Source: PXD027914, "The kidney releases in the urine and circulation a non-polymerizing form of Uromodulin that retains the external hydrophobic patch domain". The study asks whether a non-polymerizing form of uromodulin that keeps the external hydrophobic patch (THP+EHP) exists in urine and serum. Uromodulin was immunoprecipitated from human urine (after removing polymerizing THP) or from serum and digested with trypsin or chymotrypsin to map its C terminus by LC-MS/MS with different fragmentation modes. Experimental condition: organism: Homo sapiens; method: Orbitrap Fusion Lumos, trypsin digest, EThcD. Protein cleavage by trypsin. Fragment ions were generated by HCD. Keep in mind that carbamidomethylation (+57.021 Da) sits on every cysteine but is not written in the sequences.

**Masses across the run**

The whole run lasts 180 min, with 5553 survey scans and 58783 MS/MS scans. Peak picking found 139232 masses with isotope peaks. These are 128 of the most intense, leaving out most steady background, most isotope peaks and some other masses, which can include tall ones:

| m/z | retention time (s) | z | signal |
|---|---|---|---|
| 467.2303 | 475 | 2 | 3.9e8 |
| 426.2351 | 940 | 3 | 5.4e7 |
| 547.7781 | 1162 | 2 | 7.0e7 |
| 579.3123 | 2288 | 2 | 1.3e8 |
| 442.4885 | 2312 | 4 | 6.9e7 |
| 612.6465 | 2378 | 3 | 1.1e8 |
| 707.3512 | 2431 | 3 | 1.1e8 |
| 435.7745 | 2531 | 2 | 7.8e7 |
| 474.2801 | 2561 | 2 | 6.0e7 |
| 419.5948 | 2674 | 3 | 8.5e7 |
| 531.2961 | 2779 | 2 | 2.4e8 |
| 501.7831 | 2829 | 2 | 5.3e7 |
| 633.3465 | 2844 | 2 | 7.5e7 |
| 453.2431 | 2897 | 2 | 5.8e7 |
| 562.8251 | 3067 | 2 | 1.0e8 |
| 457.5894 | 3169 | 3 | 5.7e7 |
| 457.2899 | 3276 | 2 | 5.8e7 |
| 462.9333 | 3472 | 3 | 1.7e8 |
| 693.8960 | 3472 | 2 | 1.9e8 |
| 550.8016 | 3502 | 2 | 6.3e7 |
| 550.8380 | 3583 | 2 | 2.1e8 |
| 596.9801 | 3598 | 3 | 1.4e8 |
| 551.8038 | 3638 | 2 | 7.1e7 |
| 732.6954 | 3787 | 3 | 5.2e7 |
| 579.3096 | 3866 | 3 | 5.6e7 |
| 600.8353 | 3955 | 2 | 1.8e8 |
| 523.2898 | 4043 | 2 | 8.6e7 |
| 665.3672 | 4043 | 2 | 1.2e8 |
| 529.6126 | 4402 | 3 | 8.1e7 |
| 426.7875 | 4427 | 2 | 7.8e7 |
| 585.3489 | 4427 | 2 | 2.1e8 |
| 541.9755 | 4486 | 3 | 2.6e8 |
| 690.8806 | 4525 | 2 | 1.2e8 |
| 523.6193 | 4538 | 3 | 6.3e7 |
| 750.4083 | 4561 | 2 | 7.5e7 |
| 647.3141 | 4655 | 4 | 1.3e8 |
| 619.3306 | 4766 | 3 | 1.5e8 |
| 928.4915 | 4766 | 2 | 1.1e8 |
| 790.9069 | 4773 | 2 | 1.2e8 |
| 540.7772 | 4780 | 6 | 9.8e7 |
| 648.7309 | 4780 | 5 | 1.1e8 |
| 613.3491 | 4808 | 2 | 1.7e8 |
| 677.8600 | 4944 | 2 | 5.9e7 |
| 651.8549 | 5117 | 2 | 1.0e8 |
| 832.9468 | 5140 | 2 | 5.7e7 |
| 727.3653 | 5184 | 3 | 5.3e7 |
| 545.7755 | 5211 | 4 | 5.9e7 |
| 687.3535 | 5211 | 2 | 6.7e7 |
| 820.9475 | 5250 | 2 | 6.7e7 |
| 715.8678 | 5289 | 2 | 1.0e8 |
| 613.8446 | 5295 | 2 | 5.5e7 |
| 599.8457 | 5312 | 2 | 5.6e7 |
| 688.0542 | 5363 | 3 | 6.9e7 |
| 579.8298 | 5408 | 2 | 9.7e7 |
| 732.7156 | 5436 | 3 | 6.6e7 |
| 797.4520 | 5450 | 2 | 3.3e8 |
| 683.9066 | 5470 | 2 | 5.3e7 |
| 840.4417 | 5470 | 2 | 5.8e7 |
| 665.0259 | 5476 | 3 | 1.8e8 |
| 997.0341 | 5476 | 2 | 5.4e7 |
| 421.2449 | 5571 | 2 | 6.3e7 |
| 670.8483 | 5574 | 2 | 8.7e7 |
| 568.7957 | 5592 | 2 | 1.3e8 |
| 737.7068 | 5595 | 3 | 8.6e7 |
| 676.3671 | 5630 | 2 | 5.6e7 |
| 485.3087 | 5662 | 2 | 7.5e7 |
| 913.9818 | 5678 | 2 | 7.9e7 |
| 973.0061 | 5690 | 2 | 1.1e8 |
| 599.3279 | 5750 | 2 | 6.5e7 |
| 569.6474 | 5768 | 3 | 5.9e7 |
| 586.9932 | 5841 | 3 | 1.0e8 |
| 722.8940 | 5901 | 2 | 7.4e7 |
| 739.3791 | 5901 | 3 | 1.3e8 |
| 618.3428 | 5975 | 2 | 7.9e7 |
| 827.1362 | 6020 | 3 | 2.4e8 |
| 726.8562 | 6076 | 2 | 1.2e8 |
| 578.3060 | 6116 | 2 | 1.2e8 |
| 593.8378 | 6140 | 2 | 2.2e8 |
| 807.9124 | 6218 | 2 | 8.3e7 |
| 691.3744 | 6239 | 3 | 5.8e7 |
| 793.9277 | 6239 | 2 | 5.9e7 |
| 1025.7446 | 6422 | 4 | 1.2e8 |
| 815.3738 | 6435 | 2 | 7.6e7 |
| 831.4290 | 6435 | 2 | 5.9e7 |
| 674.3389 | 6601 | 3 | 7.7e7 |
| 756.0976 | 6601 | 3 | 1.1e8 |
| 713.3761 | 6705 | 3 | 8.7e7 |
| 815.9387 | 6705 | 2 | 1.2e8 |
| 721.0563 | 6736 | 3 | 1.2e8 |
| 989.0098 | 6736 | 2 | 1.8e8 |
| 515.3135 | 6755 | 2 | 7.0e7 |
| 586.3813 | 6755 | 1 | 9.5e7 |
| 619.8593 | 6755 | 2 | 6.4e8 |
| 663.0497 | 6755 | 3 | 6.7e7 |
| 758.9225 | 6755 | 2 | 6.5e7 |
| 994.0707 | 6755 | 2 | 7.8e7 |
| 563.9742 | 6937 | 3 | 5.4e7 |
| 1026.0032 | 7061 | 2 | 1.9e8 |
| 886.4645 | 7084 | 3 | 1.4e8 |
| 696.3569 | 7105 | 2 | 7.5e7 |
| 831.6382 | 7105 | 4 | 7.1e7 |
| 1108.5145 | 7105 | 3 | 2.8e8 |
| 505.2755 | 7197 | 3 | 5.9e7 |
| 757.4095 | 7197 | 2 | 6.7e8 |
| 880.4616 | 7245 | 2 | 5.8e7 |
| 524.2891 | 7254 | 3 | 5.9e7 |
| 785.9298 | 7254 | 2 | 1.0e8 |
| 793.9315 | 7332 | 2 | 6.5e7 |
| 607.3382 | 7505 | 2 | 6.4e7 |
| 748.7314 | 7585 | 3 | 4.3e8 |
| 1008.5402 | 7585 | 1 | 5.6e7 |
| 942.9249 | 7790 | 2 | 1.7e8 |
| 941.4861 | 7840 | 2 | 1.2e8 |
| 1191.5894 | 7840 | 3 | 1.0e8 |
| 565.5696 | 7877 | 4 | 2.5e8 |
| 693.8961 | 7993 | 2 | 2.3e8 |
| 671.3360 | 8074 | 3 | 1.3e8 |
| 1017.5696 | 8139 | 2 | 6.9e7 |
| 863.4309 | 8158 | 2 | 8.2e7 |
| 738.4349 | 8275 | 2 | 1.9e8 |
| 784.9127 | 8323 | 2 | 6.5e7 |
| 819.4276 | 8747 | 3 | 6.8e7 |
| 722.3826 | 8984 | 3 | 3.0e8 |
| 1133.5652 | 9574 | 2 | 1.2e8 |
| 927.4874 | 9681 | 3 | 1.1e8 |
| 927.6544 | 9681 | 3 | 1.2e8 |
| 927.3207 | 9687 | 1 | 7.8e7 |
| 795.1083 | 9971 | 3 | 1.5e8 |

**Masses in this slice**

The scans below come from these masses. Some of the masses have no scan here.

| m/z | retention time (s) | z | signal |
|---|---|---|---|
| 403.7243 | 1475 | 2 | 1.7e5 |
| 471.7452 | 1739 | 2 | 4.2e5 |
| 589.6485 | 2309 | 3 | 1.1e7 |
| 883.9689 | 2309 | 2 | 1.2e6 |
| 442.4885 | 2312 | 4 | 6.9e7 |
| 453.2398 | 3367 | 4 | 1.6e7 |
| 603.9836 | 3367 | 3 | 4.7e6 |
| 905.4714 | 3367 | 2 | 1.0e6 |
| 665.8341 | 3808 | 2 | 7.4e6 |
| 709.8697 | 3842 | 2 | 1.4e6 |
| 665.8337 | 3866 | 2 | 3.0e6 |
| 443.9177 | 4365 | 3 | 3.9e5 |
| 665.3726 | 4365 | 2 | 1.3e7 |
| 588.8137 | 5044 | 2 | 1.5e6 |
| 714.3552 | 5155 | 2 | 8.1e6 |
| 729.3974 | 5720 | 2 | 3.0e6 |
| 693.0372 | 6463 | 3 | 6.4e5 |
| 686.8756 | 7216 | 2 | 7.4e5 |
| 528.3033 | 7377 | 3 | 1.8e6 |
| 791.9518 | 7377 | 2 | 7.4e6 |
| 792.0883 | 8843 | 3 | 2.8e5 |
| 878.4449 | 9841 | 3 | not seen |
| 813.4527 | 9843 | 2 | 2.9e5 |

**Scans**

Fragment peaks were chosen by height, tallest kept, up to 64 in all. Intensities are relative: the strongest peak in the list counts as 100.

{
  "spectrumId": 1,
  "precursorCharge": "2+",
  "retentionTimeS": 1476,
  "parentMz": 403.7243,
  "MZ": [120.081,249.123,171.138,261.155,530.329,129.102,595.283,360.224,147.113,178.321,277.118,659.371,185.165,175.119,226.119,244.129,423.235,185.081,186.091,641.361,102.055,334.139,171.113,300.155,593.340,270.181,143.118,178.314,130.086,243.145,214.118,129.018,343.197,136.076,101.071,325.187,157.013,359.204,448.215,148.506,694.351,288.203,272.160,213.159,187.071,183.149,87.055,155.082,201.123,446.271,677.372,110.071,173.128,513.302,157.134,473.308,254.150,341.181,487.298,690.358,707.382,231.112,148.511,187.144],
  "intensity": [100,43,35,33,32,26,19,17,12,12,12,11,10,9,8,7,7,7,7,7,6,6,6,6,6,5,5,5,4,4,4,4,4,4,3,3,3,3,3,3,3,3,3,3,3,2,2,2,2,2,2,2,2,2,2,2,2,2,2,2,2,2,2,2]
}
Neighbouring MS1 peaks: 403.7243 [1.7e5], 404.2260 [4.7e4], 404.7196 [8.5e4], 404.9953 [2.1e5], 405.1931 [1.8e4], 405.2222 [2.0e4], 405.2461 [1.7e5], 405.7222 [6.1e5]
Best hit: FEGIVNK
Estimated confidence: 0.99
Fragment ions: 120.081 immonium F | 249.123 a2 | 261.155 y2 | 530.329 y5 | 129.102 y1-H2O | 360.224 y3 | 147.113 y1 | 277.118 b2 | 659.371 y6 | 185.165 int(IV-CO) | 244.129 y2-NH3 | 641.361 y6-H2O | 102.055 immonium E | 334.139 b3 | 171.113 int(GI) | 300.155 int(EGI) | 270.181 int(GIV) | 143.118 int(GI-CO) | 130.086 y1-NH3 | 243.145 y2-H2O | 214.118 int(VN) | 343.197 y3-NH3 | 213.159 int(IV) | 187.071 int(EG) | 87.055 immonium N | 513.302 y5-NH3 | 473.308 y4

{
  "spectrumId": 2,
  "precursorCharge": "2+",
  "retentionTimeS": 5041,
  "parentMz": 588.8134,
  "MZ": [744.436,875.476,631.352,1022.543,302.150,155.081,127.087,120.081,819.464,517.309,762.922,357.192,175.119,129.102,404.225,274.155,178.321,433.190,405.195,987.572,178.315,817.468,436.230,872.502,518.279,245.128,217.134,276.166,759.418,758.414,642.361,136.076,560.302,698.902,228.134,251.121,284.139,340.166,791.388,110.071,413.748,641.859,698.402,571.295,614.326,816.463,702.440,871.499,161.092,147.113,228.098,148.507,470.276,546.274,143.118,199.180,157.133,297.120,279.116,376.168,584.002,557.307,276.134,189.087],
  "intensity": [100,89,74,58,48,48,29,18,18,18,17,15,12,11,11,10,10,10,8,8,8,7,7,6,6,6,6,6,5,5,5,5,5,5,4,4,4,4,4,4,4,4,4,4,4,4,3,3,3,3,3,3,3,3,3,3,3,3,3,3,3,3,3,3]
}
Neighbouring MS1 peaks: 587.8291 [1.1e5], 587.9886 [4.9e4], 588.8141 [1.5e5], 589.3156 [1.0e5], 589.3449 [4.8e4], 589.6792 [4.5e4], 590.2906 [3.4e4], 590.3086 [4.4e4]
Best hit: GPFMINLQTR
Estimated confidence: 0.99
Fragment ions: 744.436 y6 | 875.476 y7 | 631.352 y5 | 1022.543 y8 | 302.150 b3 | 155.081 b2 | 127.087 a2 | 120.081 immonium F | 517.309 y4 | 175.119 y1 | 404.225 y3 | 274.155 a3 | 433.190 b4 | 405.195 a4 | 518.279 a5 | 245.128 int(PF) | 217.134 int(PF-CO) | 276.166 y2 | 560.302 y9^2 | 228.134 int(IN) | 251.121 int(FM-CO) | 284.139 b3-H2O | 614.326 y5-NH3 | 546.274 b5 | 279.116 int(FM) | 376.168 int(PFM)

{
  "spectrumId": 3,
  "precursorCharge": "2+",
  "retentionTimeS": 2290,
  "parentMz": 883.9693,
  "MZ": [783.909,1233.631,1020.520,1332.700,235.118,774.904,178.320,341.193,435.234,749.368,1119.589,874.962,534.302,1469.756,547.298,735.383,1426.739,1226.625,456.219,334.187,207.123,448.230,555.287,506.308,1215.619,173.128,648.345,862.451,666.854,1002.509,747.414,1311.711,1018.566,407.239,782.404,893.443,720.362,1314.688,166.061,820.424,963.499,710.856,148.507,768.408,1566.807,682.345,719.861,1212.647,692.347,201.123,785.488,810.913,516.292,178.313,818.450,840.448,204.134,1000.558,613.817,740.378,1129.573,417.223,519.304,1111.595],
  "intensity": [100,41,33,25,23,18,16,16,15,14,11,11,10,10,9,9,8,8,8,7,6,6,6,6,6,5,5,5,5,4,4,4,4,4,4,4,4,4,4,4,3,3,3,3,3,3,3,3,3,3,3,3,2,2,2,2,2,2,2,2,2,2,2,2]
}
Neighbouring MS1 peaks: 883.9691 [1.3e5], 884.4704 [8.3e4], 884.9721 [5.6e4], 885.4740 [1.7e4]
Best hit: SLPHVNVGTIGHVDHGK
Estimated confidence: 0.99
Fragment ions: 783.909 y15^2 | 1233.631 y12 | 1020.520 y10 | 1332.700 y13 | 235.118 int(PH) | 774.904 y15-H2O^2 | 341.193 y3 | 435.234 b4 | 749.368 y7 | 1119.589 y11 | 874.962 precursor-H2O^2 | 534.302 b5 | 1469.756 y14 | 547.298 int(PHVNV) | 735.383 y14^2 | 1426.739 b14 | 456.219 y4 | 334.187 int(PHV) | 207.123 int(PH-CO) | 448.230 int(PHVN) | 555.287 y5 | 506.308 a5 | 1215.619 y12-H2O | 173.128 a2 | 648.345 b6 | 862.451 y8 | 666.854 y13^2 | 1002.509 y10-H2O | 747.414 b7 | 1311.711 b13 | 1018.566 b10 | 407.239 a4 | 782.404 b15^2 | 1314.688 y13-H2O | 963.499 y9 | 1566.807 y15 | 1212.647 b12 | 692.347 y6 | 201.123 b2 | 810.913 b16^2 | 516.292 b5-H2O | 840.448 y16^2 | 204.134 y2 | 1000.558 b10-H2O | 417.223 b4-H2O

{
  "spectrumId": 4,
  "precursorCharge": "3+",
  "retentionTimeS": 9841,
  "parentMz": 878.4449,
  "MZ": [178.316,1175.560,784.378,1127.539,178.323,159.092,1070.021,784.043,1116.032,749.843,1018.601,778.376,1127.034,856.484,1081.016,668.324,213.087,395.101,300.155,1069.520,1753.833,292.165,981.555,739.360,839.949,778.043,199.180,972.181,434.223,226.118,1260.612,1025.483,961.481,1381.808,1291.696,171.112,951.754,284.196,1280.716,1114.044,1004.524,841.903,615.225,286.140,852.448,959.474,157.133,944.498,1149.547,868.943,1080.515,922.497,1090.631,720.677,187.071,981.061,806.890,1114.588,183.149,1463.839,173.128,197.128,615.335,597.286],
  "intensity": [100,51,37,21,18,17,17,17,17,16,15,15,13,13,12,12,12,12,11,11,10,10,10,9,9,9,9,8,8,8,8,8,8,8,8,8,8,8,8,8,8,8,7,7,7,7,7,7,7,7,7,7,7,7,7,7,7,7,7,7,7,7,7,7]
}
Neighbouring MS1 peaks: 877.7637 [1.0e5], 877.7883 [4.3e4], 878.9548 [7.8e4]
Best hit: LGLPDTDADWLRLDEALAAYKDAT
Estimated confidence: 0.90
Fragment ions: 1175.560 y21^2 | 784.378 y21^3+i | 1127.539 y20^2+i | 159.092 immonium W | 1070.021 y19^2+i | 784.043 y21^3 | 1127.034 y20^2 | 668.324 y6 | 1069.520 y19^2 | 739.360 y7 | 434.223 y4 | 1260.612 y23^2 | 961.481 y17^2 | 171.112 b2 | 284.196 b3 | 615.225 int(PDTDAD) | 852.448 y8 | 1149.547 y11-H2O | 597.286 y5

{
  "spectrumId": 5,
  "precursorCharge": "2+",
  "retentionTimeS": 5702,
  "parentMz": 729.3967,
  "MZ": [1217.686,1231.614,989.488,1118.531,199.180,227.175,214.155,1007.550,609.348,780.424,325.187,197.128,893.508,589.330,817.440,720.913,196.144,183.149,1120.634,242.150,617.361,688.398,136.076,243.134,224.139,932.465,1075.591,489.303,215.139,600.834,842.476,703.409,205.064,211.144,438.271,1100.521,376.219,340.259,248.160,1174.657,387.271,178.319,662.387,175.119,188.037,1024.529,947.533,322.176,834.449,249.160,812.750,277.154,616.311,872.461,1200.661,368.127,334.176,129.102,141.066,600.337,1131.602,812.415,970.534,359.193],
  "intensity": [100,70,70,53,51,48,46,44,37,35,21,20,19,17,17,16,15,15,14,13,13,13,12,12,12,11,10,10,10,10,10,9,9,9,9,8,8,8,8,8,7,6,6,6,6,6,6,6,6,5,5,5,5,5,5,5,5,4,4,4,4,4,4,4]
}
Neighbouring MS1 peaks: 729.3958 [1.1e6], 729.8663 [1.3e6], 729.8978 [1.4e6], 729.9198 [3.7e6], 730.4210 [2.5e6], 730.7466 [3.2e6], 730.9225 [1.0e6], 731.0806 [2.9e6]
Best hit: IILEGDEVSDVIR
Estimated confidence: 0.99
Fragment ions: 1231.614 y11 | 989.488 y9 | 1118.531 y10 | 199.180 a2 | 227.175 b2 | 589.330 y5 | 817.440 y7 | 688.398 y6 | 932.465 y8 | 1100.521 y10-H2O | 340.259 b3 | 387.271 y3 | 175.119 y1 | 616.311 y11^2
Probable second peptide in the scan: QLPINLYQIQTK (2+), giving 242.150 b2 | 248.160 y2 | 376.219 y3 | 489.303 y4 | 617.361 y5 | 780.424 y6 | 842.476 b7 | 893.508 y7 | 970.534 b8 | 1007.550 y8 | 1120.634 y9 | 1217.686 y10

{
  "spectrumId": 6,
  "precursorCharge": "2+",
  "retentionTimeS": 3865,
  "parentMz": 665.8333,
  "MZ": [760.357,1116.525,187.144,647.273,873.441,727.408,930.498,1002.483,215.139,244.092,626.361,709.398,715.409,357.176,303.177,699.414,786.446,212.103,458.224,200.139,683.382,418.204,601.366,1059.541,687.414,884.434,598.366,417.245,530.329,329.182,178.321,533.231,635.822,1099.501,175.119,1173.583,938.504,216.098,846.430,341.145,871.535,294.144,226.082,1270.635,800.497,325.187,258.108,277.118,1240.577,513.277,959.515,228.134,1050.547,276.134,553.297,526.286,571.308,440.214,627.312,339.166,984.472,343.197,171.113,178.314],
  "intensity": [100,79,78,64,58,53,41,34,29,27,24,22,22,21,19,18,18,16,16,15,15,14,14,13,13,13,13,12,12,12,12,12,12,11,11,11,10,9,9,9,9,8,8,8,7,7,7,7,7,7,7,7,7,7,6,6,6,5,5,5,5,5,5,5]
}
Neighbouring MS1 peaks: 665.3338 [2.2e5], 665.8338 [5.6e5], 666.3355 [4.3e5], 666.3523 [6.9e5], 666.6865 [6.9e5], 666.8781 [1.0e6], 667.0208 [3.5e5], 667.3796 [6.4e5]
Best hit: TLNELLNDDAGR
Estimated confidence: 0.99
Fragment ions: 760.357 y7 | 1116.525 y10 | 187.144 a2 | 647.273 y6 | 873.441 y8 | 1002.483 y9 | 215.139 b2 | 244.092 int(NE) | 357.176 int(LNE) | 303.177 y3 | 458.224 b4 | 200.139 int(LN-CO) | 418.204 y4 | 329.182 b3 | 533.231 y5 | 1099.501 y10-NH3 | 175.119 y1 | 216.098 int(NE-CO) | 226.082 int(NE-H2O) | 228.134 int(LN) | 553.297 b5-H2O | 571.308 b5 | 440.214 b4-H2O | 339.166 int(LNE-H2O) | 984.472 y9-H2O
Probable second peptide in the scan: LRDAGITPNEGSANAILER (3+), giving 417.245 y3 | 513.277 b5 | 530.329 y4 | 601.366 y5 | 626.361 b6 | 715.409 y6 | 727.408 b7 | 786.446 y7 | 930.498 y9 | 938.504 b9 | 1059.541 y10 | 1173.583 y11 | 1270.635 y12

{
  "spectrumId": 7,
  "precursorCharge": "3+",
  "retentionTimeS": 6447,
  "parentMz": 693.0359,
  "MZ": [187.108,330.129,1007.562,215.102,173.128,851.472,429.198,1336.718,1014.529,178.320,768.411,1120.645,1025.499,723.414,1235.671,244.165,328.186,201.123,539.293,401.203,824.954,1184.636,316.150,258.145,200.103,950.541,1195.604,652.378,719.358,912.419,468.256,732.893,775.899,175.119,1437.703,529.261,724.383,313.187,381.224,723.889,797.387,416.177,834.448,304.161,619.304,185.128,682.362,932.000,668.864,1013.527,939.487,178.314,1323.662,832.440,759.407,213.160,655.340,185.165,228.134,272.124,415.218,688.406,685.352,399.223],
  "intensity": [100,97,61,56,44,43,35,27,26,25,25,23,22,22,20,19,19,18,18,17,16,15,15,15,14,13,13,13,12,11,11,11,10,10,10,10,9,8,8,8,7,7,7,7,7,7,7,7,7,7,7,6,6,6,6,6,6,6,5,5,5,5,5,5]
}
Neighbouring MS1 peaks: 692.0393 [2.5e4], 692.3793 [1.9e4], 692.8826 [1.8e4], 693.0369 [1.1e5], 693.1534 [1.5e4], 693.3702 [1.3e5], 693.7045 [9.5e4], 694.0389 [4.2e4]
Best hit: DVDVIAQTDLGVQALASHPK
Estimated confidence: 0.85
Could also be: DVDVLAQTDLGVQALASHPK (prob. 0.15)
The I/L forms fit the peaks equally well.
Fragment ions (best match): 187.108 a2 | 330.129 b3 | 1007.562 y10 | 215.102 b2 | 851.472 y8 | 429.198 b4 | 1336.718 y13 | 768.411 y15^2 | 1120.645 y11 | 723.414 y7 | 1235.671 y12 | 244.165 y2 | 328.186 int(DVI) | 539.293 y5 | 401.203 a4 | 824.954 y16^2 | 200.103 int(AQ) | 950.541 y9 | 652.378 y6 | 468.256 y4 | 732.893 y14^2 | 724.383 y14-NH3^2 | 313.187 int(IAQ) | 381.224 y3 | 723.889 y14-H2O^2 | 416.177 int(AQTD) | 834.448 y8-NH3 | 185.128 int(IA) | 932.000 y18^2 | 668.864 y13^2 | 759.407 y15-H2O^2 | 213.160 int(VI) | 185.165 int(VI-CO) | 228.134 int(VQ) | 399.223 int(DVIA)

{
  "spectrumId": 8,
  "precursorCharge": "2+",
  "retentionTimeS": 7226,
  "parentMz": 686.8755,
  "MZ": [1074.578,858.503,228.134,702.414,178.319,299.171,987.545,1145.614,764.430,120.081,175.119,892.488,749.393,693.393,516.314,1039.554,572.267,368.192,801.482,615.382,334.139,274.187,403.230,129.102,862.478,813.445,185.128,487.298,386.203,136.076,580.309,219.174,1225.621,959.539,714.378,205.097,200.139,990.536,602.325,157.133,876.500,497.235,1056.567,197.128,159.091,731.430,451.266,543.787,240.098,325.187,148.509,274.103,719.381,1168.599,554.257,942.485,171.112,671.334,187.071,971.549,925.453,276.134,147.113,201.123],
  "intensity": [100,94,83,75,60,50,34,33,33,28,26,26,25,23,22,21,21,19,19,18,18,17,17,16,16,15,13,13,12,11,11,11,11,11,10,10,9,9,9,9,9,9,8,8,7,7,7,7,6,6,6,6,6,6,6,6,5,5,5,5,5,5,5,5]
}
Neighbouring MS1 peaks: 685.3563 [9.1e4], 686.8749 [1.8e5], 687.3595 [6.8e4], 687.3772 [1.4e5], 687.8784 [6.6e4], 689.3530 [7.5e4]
Best hit: (+43.01)-ALASEGVSVIEVR
Estimated confidence: 0.85
Fragment ions: 1074.578 y10 | 858.503 y8 | 228.134 b2 | 702.414 y6 | 299.171 b3 | 987.545 y9 | 1145.614 y11 | 175.119 y1 | 516.314 y4 | 572.267 b6 | 368.192 b4-H2O | 801.482 y7 | 615.382 y5 | 274.187 y2 | 403.230 y3 | 185.128 int(LA) | 386.203 b4 | 200.139 a2 | 157.133 int(LA-CO) | 497.235 b5-H2O | 1056.567 y10-H2O | 274.103 int(SEG) | 554.257 b6-H2O | 671.334 b7 | 187.071 int(EG)

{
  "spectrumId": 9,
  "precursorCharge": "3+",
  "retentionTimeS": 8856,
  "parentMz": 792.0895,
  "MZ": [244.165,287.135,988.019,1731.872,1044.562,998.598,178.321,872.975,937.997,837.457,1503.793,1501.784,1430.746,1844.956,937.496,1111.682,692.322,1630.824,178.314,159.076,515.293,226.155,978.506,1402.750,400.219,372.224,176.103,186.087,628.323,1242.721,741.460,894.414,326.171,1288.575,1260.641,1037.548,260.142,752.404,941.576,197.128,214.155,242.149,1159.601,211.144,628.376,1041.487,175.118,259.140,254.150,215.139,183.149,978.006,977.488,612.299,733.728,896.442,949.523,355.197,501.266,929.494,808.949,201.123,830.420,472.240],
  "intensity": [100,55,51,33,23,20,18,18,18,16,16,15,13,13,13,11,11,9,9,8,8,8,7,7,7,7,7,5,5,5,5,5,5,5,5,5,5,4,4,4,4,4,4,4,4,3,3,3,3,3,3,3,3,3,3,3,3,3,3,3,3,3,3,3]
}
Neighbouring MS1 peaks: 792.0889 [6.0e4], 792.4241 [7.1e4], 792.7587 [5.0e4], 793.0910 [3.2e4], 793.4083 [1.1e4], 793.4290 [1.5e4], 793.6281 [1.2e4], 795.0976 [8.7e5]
Best hit: no confident match

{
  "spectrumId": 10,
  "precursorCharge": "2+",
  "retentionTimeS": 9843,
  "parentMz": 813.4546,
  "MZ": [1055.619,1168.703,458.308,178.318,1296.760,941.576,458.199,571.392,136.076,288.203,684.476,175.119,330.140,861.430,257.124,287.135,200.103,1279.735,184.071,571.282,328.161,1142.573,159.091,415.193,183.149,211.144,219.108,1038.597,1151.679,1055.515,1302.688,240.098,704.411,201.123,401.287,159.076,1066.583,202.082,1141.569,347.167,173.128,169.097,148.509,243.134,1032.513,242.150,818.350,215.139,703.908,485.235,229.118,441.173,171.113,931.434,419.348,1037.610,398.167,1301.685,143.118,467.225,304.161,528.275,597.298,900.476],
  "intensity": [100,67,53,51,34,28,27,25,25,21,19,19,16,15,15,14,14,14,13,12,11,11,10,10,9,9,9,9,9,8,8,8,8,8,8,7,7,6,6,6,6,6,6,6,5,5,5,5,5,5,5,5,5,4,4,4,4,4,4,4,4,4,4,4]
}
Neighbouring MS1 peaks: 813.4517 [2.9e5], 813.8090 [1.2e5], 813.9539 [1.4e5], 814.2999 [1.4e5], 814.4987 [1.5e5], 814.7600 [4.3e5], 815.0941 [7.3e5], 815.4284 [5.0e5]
Best hit: (+43.01)-SAQQLNEQLLGLLR
Estimated confidence: 0.85
Fragment ions: 1055.619 y9 | 1168.703 y10 | 458.308 y4 | 1296.760 y11 | 941.576 y8 | 458.199 b4 | 571.392 y5 | 288.203 y2 | 684.476 y6 | 175.119 y1 | 330.140 b3 | 257.124 int(QQ) | 200.103 int(AQ) | 1279.735 y11-NH3 | 184.071 b2-H2O | 571.282 b5 | 328.161 int(AQQ) | 1038.597 y9-NH3 | 1151.679 y10-NH3 | 1055.515 b9 | 704.411 y12-H2O^2+i | 401.287 y3 | 202.082 b2 | 242.150 int(QL) | 703.908 y12-H2O^2 | 485.235 int(QLNE) | 441.173 b4-NH3 | 171.113 int(LG) | 1037.610 y9-H2O | 143.118 int(LG-CO)

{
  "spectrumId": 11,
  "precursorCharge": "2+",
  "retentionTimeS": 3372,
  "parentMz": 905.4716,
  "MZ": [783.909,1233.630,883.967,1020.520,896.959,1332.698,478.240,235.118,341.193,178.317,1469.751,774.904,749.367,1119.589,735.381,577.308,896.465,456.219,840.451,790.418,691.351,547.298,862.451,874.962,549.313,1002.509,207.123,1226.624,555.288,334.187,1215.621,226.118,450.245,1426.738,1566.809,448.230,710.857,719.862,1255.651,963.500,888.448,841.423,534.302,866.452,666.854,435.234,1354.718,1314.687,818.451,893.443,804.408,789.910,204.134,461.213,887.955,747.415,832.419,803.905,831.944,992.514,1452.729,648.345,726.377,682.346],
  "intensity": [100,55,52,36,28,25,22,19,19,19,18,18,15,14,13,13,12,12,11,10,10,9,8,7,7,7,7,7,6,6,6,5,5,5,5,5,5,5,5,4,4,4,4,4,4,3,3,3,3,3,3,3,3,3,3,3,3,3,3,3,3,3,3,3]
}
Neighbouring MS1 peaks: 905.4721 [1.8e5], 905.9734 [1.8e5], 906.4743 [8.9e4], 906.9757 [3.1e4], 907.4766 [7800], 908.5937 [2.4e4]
Relative to scan 3, this peptide measures about 43.00 Da heavier. Recurring here: that scan's y10, y11, y12, y13, y13^2, y15, y15^2 and y16^2. Moved by the same mass: that scan's b4 to 478.240, b5 to 577.308, b6 to 691.351, b7 to 790.418, b12 to 1255.651.
Best hit: (+43.01)-SLPHVNVGTIGHVDHGK
Estimated confidence: 0.85
Fragment ions: 783.909 y15^2 | 1233.630 y12 | 1020.520 y10 | 896.959 precursor-NH3^2 | 1332.698 y13 | 478.240 b4 | 235.118 int(PH) | 341.193 y3 | 1469.751 b14 | 774.904 y15-H2O^2 | 749.367 y7 | 1119.589 y11 | 735.381 b14^2 | 577.308 b5 | 896.465 precursor-H2O^2 | 456.219 y4 | 840.451 y16^2 | 790.418 b7 | 691.351 b6 | 547.298 int(PHVNV) | 862.451 y8 | 549.313 a5 | 1002.509 y10-H2O | 207.123 int(PH-CO) | 555.288 y5 | 334.187 int(PHV) | 1215.621 y12-H2O | 226.118 b2-H2O | 450.245 a4 | 1566.809 y15 | 448.230 int(PHVN) | 1255.651 b12 | 963.500 y9 | 666.854 y13^2 | 1354.718 b13 | 1314.687 y13-H2O | 804.408 b15^2+i | 204.134 y2 | 832.419 b16^2 | 803.905 b15^2 | 831.944 y16-NH3^2 | 1452.729 b14-NH3 | 726.377 b14-H2O^2

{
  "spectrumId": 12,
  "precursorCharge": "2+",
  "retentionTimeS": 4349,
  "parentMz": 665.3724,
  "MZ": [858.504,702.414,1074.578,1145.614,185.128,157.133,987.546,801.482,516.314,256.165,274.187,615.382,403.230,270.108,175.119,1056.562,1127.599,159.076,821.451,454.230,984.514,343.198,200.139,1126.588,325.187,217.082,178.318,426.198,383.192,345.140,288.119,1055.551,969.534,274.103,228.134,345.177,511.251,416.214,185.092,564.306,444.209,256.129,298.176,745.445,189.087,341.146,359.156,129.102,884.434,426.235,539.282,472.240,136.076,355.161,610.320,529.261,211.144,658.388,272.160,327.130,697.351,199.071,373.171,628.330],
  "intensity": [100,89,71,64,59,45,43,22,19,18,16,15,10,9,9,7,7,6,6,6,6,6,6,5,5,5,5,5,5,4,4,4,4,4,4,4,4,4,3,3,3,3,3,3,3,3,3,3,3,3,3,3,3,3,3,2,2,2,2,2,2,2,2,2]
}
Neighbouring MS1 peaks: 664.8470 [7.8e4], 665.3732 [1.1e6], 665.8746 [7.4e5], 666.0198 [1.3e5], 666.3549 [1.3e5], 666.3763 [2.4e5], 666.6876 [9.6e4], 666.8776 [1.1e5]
Against scan 8, this peptide measures about 43.01 Da lighter. The peaks in common include scan 8's y4, y5, y6, y7, y8, y9, y10 and y11. Moved by the same mass: that scan's b2 to 185.128, b3 to 256.165, b4 to 343.198, b6 to 529.261, b7 to 628.330.
Best hit: ALASEGVSVIEVR
Estimated confidence: 0.99
Fragment ions: 858.504 y8 | 702.414 y6 | 1074.578 y10 | 1145.614 y11 | 185.128 b2 | 157.133 a2 | 987.546 y9 | 801.482 y7 | 516.314 y4 | 256.165 b3 | 274.187 y2 | 615.382 y5 | 403.230 y3 | 270.108 int(ASE-H2O) | 175.119 y1 | 1056.562 b11 | 1127.599 y11-H2O | 159.076 int(AS) | 454.230 b5-H2O | 343.198 b4 | 325.187 b4-H2O | 217.082 int(SE) | 345.140 int(ASEG) | 288.119 int(ASE) | 969.534 y9-H2O | 274.103 int(SEG) | 511.251 b6-H2O | 564.306 y11-H2O^2 | 189.087 int(SE-CO) | 472.240 b5 | 610.320 b7-H2O | 529.261 b6 | 272.160 int(LAS) | 697.351 b8-H2O | 199.071 int(SE-H2O) | 373.171 int(SEGV) | 628.330 b7
Probable second peptide in the scan: TTAAYYQEILR (2+), giving 345.177 b4 | 658.388 y5 | 821.451 y6 | 984.514 y7 | 1055.551 y8 | 1126.588 y9

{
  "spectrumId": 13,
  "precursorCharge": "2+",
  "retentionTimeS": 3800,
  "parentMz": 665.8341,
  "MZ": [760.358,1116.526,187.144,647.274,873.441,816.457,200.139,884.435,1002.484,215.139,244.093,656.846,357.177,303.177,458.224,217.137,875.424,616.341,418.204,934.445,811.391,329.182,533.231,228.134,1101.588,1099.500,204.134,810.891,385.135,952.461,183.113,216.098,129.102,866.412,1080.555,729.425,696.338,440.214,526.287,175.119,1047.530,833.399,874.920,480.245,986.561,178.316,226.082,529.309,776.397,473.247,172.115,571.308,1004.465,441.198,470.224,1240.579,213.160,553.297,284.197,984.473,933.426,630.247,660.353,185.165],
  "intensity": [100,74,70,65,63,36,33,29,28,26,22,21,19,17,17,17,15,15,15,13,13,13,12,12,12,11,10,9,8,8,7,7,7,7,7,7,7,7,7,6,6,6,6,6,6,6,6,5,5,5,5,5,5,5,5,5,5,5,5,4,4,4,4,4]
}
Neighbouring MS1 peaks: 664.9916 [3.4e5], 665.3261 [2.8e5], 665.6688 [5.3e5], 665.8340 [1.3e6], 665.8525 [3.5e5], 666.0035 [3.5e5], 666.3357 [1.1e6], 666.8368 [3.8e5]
Same precursor as scan 6. Shared peaks include that scan's y3, y4, y5, y6, y7, y8, y9 and y10.
Best hit: TLNELLNDDAGR
Estimated confidence: 0.99
Fragment ions: 760.358 y7 | 1116.526 y10 | 187.144 a2 | 647.274 y6 | 873.441 y8 | 200.139 int(LN-CO) | 1002.484 y9 | 215.139 b2 | 244.093 int(NE) | 357.177 int(LNE) | 303.177 y3 | 458.224 b4 | 418.204 y4 | 329.182 b3 | 533.231 y5 | 228.134 int(LN) | 1099.500 y10-NH3 | 216.098 int(NE-CO) | 440.214 b4-H2O | 175.119 y1 | 226.082 int(NE-H2O) | 571.308 b5 | 441.198 b4-NH3 | 553.297 b5-H2O | 984.473 y9-H2O | 630.247 y6-NH3
Probable second peptide in the scan: QTDGISLSGPSIR (2+), giving 529.309 y5 | 616.341 y6 | 729.425 y7 | 816.457 y8 | 986.561 y10 | 1101.588 y11

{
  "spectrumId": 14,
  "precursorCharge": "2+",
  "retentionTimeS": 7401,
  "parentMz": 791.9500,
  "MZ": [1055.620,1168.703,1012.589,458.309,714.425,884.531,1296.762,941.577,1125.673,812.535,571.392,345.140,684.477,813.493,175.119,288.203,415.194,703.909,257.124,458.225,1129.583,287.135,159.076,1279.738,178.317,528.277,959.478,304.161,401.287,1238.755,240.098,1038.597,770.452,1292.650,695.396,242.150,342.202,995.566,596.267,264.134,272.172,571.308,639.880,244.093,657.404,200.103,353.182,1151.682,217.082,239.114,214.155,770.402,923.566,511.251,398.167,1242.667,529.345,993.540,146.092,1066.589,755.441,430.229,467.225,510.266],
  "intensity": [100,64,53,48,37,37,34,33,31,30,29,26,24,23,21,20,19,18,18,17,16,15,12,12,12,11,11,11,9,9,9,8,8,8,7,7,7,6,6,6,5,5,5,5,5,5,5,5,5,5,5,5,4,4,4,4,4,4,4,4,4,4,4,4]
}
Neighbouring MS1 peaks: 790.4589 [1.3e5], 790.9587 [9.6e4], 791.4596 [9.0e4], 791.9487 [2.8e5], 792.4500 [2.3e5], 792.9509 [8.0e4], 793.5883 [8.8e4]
Against scan 10, the neutral mass is about 43.01 Da lighter. Recurring here: scan 10's y3, y4, y5, y6, y8, y9, y10 and y11. Shifted by that mass: scan 10's b2 to 159.076, b3 to 287.135, b4 to 415.194, b5 to 528.277.
Best hit: SAQQLNEQLLGLLR
Estimated confidence: 0.99
Fragment ions: 1055.620 y9 | 1168.703 y10 | 458.309 y4 | 1296.762 y11 | 941.577 y8 | 812.535 y7 | 571.392 y5 | 684.477 y6 | 175.119 y1 | 288.203 y2 | 415.194 b4 | 703.909 y12-H2O^2 | 257.124 int(QQ) | 287.135 b3 | 159.076 b2 | 1279.738 y11-NH3 | 528.277 b5 | 401.287 y3 | 1038.597 y9-NH3 | 242.150 int(QL) | 639.880 y11-H2O^2 | 244.093 int(NE) | 200.103 int(AQ) | 1151.682 y10-NH3 | 214.155 int(QL-CO) | 923.566 y8-H2O | 511.251 b5-NH3 | 398.167 b4-NH3 | 510.266 b5-H2O

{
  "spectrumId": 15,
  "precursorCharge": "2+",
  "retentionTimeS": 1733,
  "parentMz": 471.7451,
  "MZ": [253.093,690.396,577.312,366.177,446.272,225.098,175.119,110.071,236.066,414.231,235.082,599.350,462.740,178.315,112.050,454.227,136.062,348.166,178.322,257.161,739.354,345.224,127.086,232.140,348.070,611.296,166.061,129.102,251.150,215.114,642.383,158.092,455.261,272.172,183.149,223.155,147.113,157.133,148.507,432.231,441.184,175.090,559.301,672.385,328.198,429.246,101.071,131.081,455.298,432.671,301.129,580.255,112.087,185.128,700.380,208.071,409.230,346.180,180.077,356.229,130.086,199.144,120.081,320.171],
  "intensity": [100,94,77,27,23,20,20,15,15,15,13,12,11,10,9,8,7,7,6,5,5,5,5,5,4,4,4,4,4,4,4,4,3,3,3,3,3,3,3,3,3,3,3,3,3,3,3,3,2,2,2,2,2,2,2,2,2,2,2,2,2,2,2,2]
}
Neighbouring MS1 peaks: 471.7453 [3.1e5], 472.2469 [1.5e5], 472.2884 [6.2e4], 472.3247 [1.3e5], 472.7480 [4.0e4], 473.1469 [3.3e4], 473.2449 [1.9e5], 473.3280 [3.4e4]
Best hit: DHLMTLGR
Estimated confidence: 0.99
Fragment ions: 253.093 b2 | 690.396 y6 | 577.312 y5 | 366.177 b3 | 446.272 y4 | 225.098 a2 | 175.119 y1 | 110.071 immonium H | 414.231 y7^2 | 235.082 b2-H2O | 462.740 precursor-H2O^2 | 348.166 b3-H2O | 345.224 y3 | 232.140 y2 | 251.150 int(HL) | 215.114 y2-NH3 | 158.092 y1-NH3 | 223.155 int(HL-CO) | 559.301 y5-H2O | 672.385 y6-H2O | 328.198 y3-NH3 | 429.246 y4-NH3 | 580.255 b5-H2O | 112.087 immonium R-NH3 | 346.180 int(LMT)

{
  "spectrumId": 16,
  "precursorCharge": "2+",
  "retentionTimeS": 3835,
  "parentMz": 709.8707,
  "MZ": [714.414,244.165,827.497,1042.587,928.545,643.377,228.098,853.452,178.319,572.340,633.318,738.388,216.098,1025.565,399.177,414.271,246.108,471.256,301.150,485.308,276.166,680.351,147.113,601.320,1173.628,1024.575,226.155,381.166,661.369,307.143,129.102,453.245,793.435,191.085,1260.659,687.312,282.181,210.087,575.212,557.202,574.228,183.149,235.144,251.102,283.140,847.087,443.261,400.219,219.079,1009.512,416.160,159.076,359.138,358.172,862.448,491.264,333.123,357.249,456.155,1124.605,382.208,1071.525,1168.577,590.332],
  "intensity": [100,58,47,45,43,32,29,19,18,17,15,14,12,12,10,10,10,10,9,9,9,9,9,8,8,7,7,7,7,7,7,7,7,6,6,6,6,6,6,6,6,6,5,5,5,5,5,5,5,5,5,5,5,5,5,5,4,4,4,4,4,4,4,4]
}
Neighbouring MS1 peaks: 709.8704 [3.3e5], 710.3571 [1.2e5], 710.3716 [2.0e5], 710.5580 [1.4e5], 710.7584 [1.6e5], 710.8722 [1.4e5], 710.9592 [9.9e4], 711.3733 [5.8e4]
Best hit: GTSMNTIAASAGLPK
Estimated confidence: 0.99
Fragment ions: 714.414 y8 | 244.165 y2 | 827.497 y9 | 1042.587 y11 | 928.545 y10 | 643.377 y7 | 228.098 b3-H2O | 572.340 y6 | 216.098 int(NT) | 1025.565 y11-NH3 | 414.271 y4 | 246.108 b3 | 301.150 int(AASA) | 485.308 y5 | 147.113 y1 | 1173.628 y12 | 1024.575 y11-H2O | 226.155 y2-H2O | 129.102 y1-H2O | 191.085 int(SM-CO) | 1260.659 y13 | 687.312 b7-H2O | 575.212 b6-NH3 | 574.228 b6-H2O | 400.219 int(NTIA) | 219.079 int(SM) | 159.076 b2 | 359.138 b4-H2O | 333.123 int(SMN) | 357.249 y3

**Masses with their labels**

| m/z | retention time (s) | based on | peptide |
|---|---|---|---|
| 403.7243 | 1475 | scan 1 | FEGIVNK |
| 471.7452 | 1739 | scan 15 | DHLMTLGR |
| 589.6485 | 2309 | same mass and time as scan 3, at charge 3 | SLPHVNVGTIGHVDHGK |
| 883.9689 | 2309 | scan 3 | SLPHVNVGTIGHVDHGK |
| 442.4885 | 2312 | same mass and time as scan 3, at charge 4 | SLPHVNVGTIGHVDHGK |
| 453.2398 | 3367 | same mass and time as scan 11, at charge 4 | (+43.01)-SLPHVNVGTIGHVDHGK |
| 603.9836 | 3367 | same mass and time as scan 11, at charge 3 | (+43.01)-SLPHVNVGTIGHVDHGK |
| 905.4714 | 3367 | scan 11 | (+43.01)-SLPHVNVGTIGHVDHGK |
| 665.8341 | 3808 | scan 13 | TLNELLNDDAGR |
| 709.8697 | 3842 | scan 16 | GTSMNTIAASAGLPK |
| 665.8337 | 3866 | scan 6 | TLNELLNDDAGR |
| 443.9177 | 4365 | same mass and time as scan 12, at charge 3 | ALASEGVSVIEVR |
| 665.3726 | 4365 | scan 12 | ALASEGVSVIEVR |
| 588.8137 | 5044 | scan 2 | GPFMINLQTR |
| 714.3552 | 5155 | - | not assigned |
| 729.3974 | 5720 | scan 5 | IILEGDEVSDVIR |
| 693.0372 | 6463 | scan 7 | DVDVIAQTDLGVQALASHPK |
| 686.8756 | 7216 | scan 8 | (+43.01)-ALASEGVSVIEVR |
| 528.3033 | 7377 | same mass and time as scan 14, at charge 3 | SAQQLNEQLLGLLR |
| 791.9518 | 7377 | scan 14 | SAQQLNEQLLGLLR |
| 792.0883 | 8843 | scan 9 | not assigned |
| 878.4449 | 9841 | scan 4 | LGLPDTDADWLRLDEALAAYKDAT |
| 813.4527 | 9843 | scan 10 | (+43.01)-SAQQLNEQLLGLLR |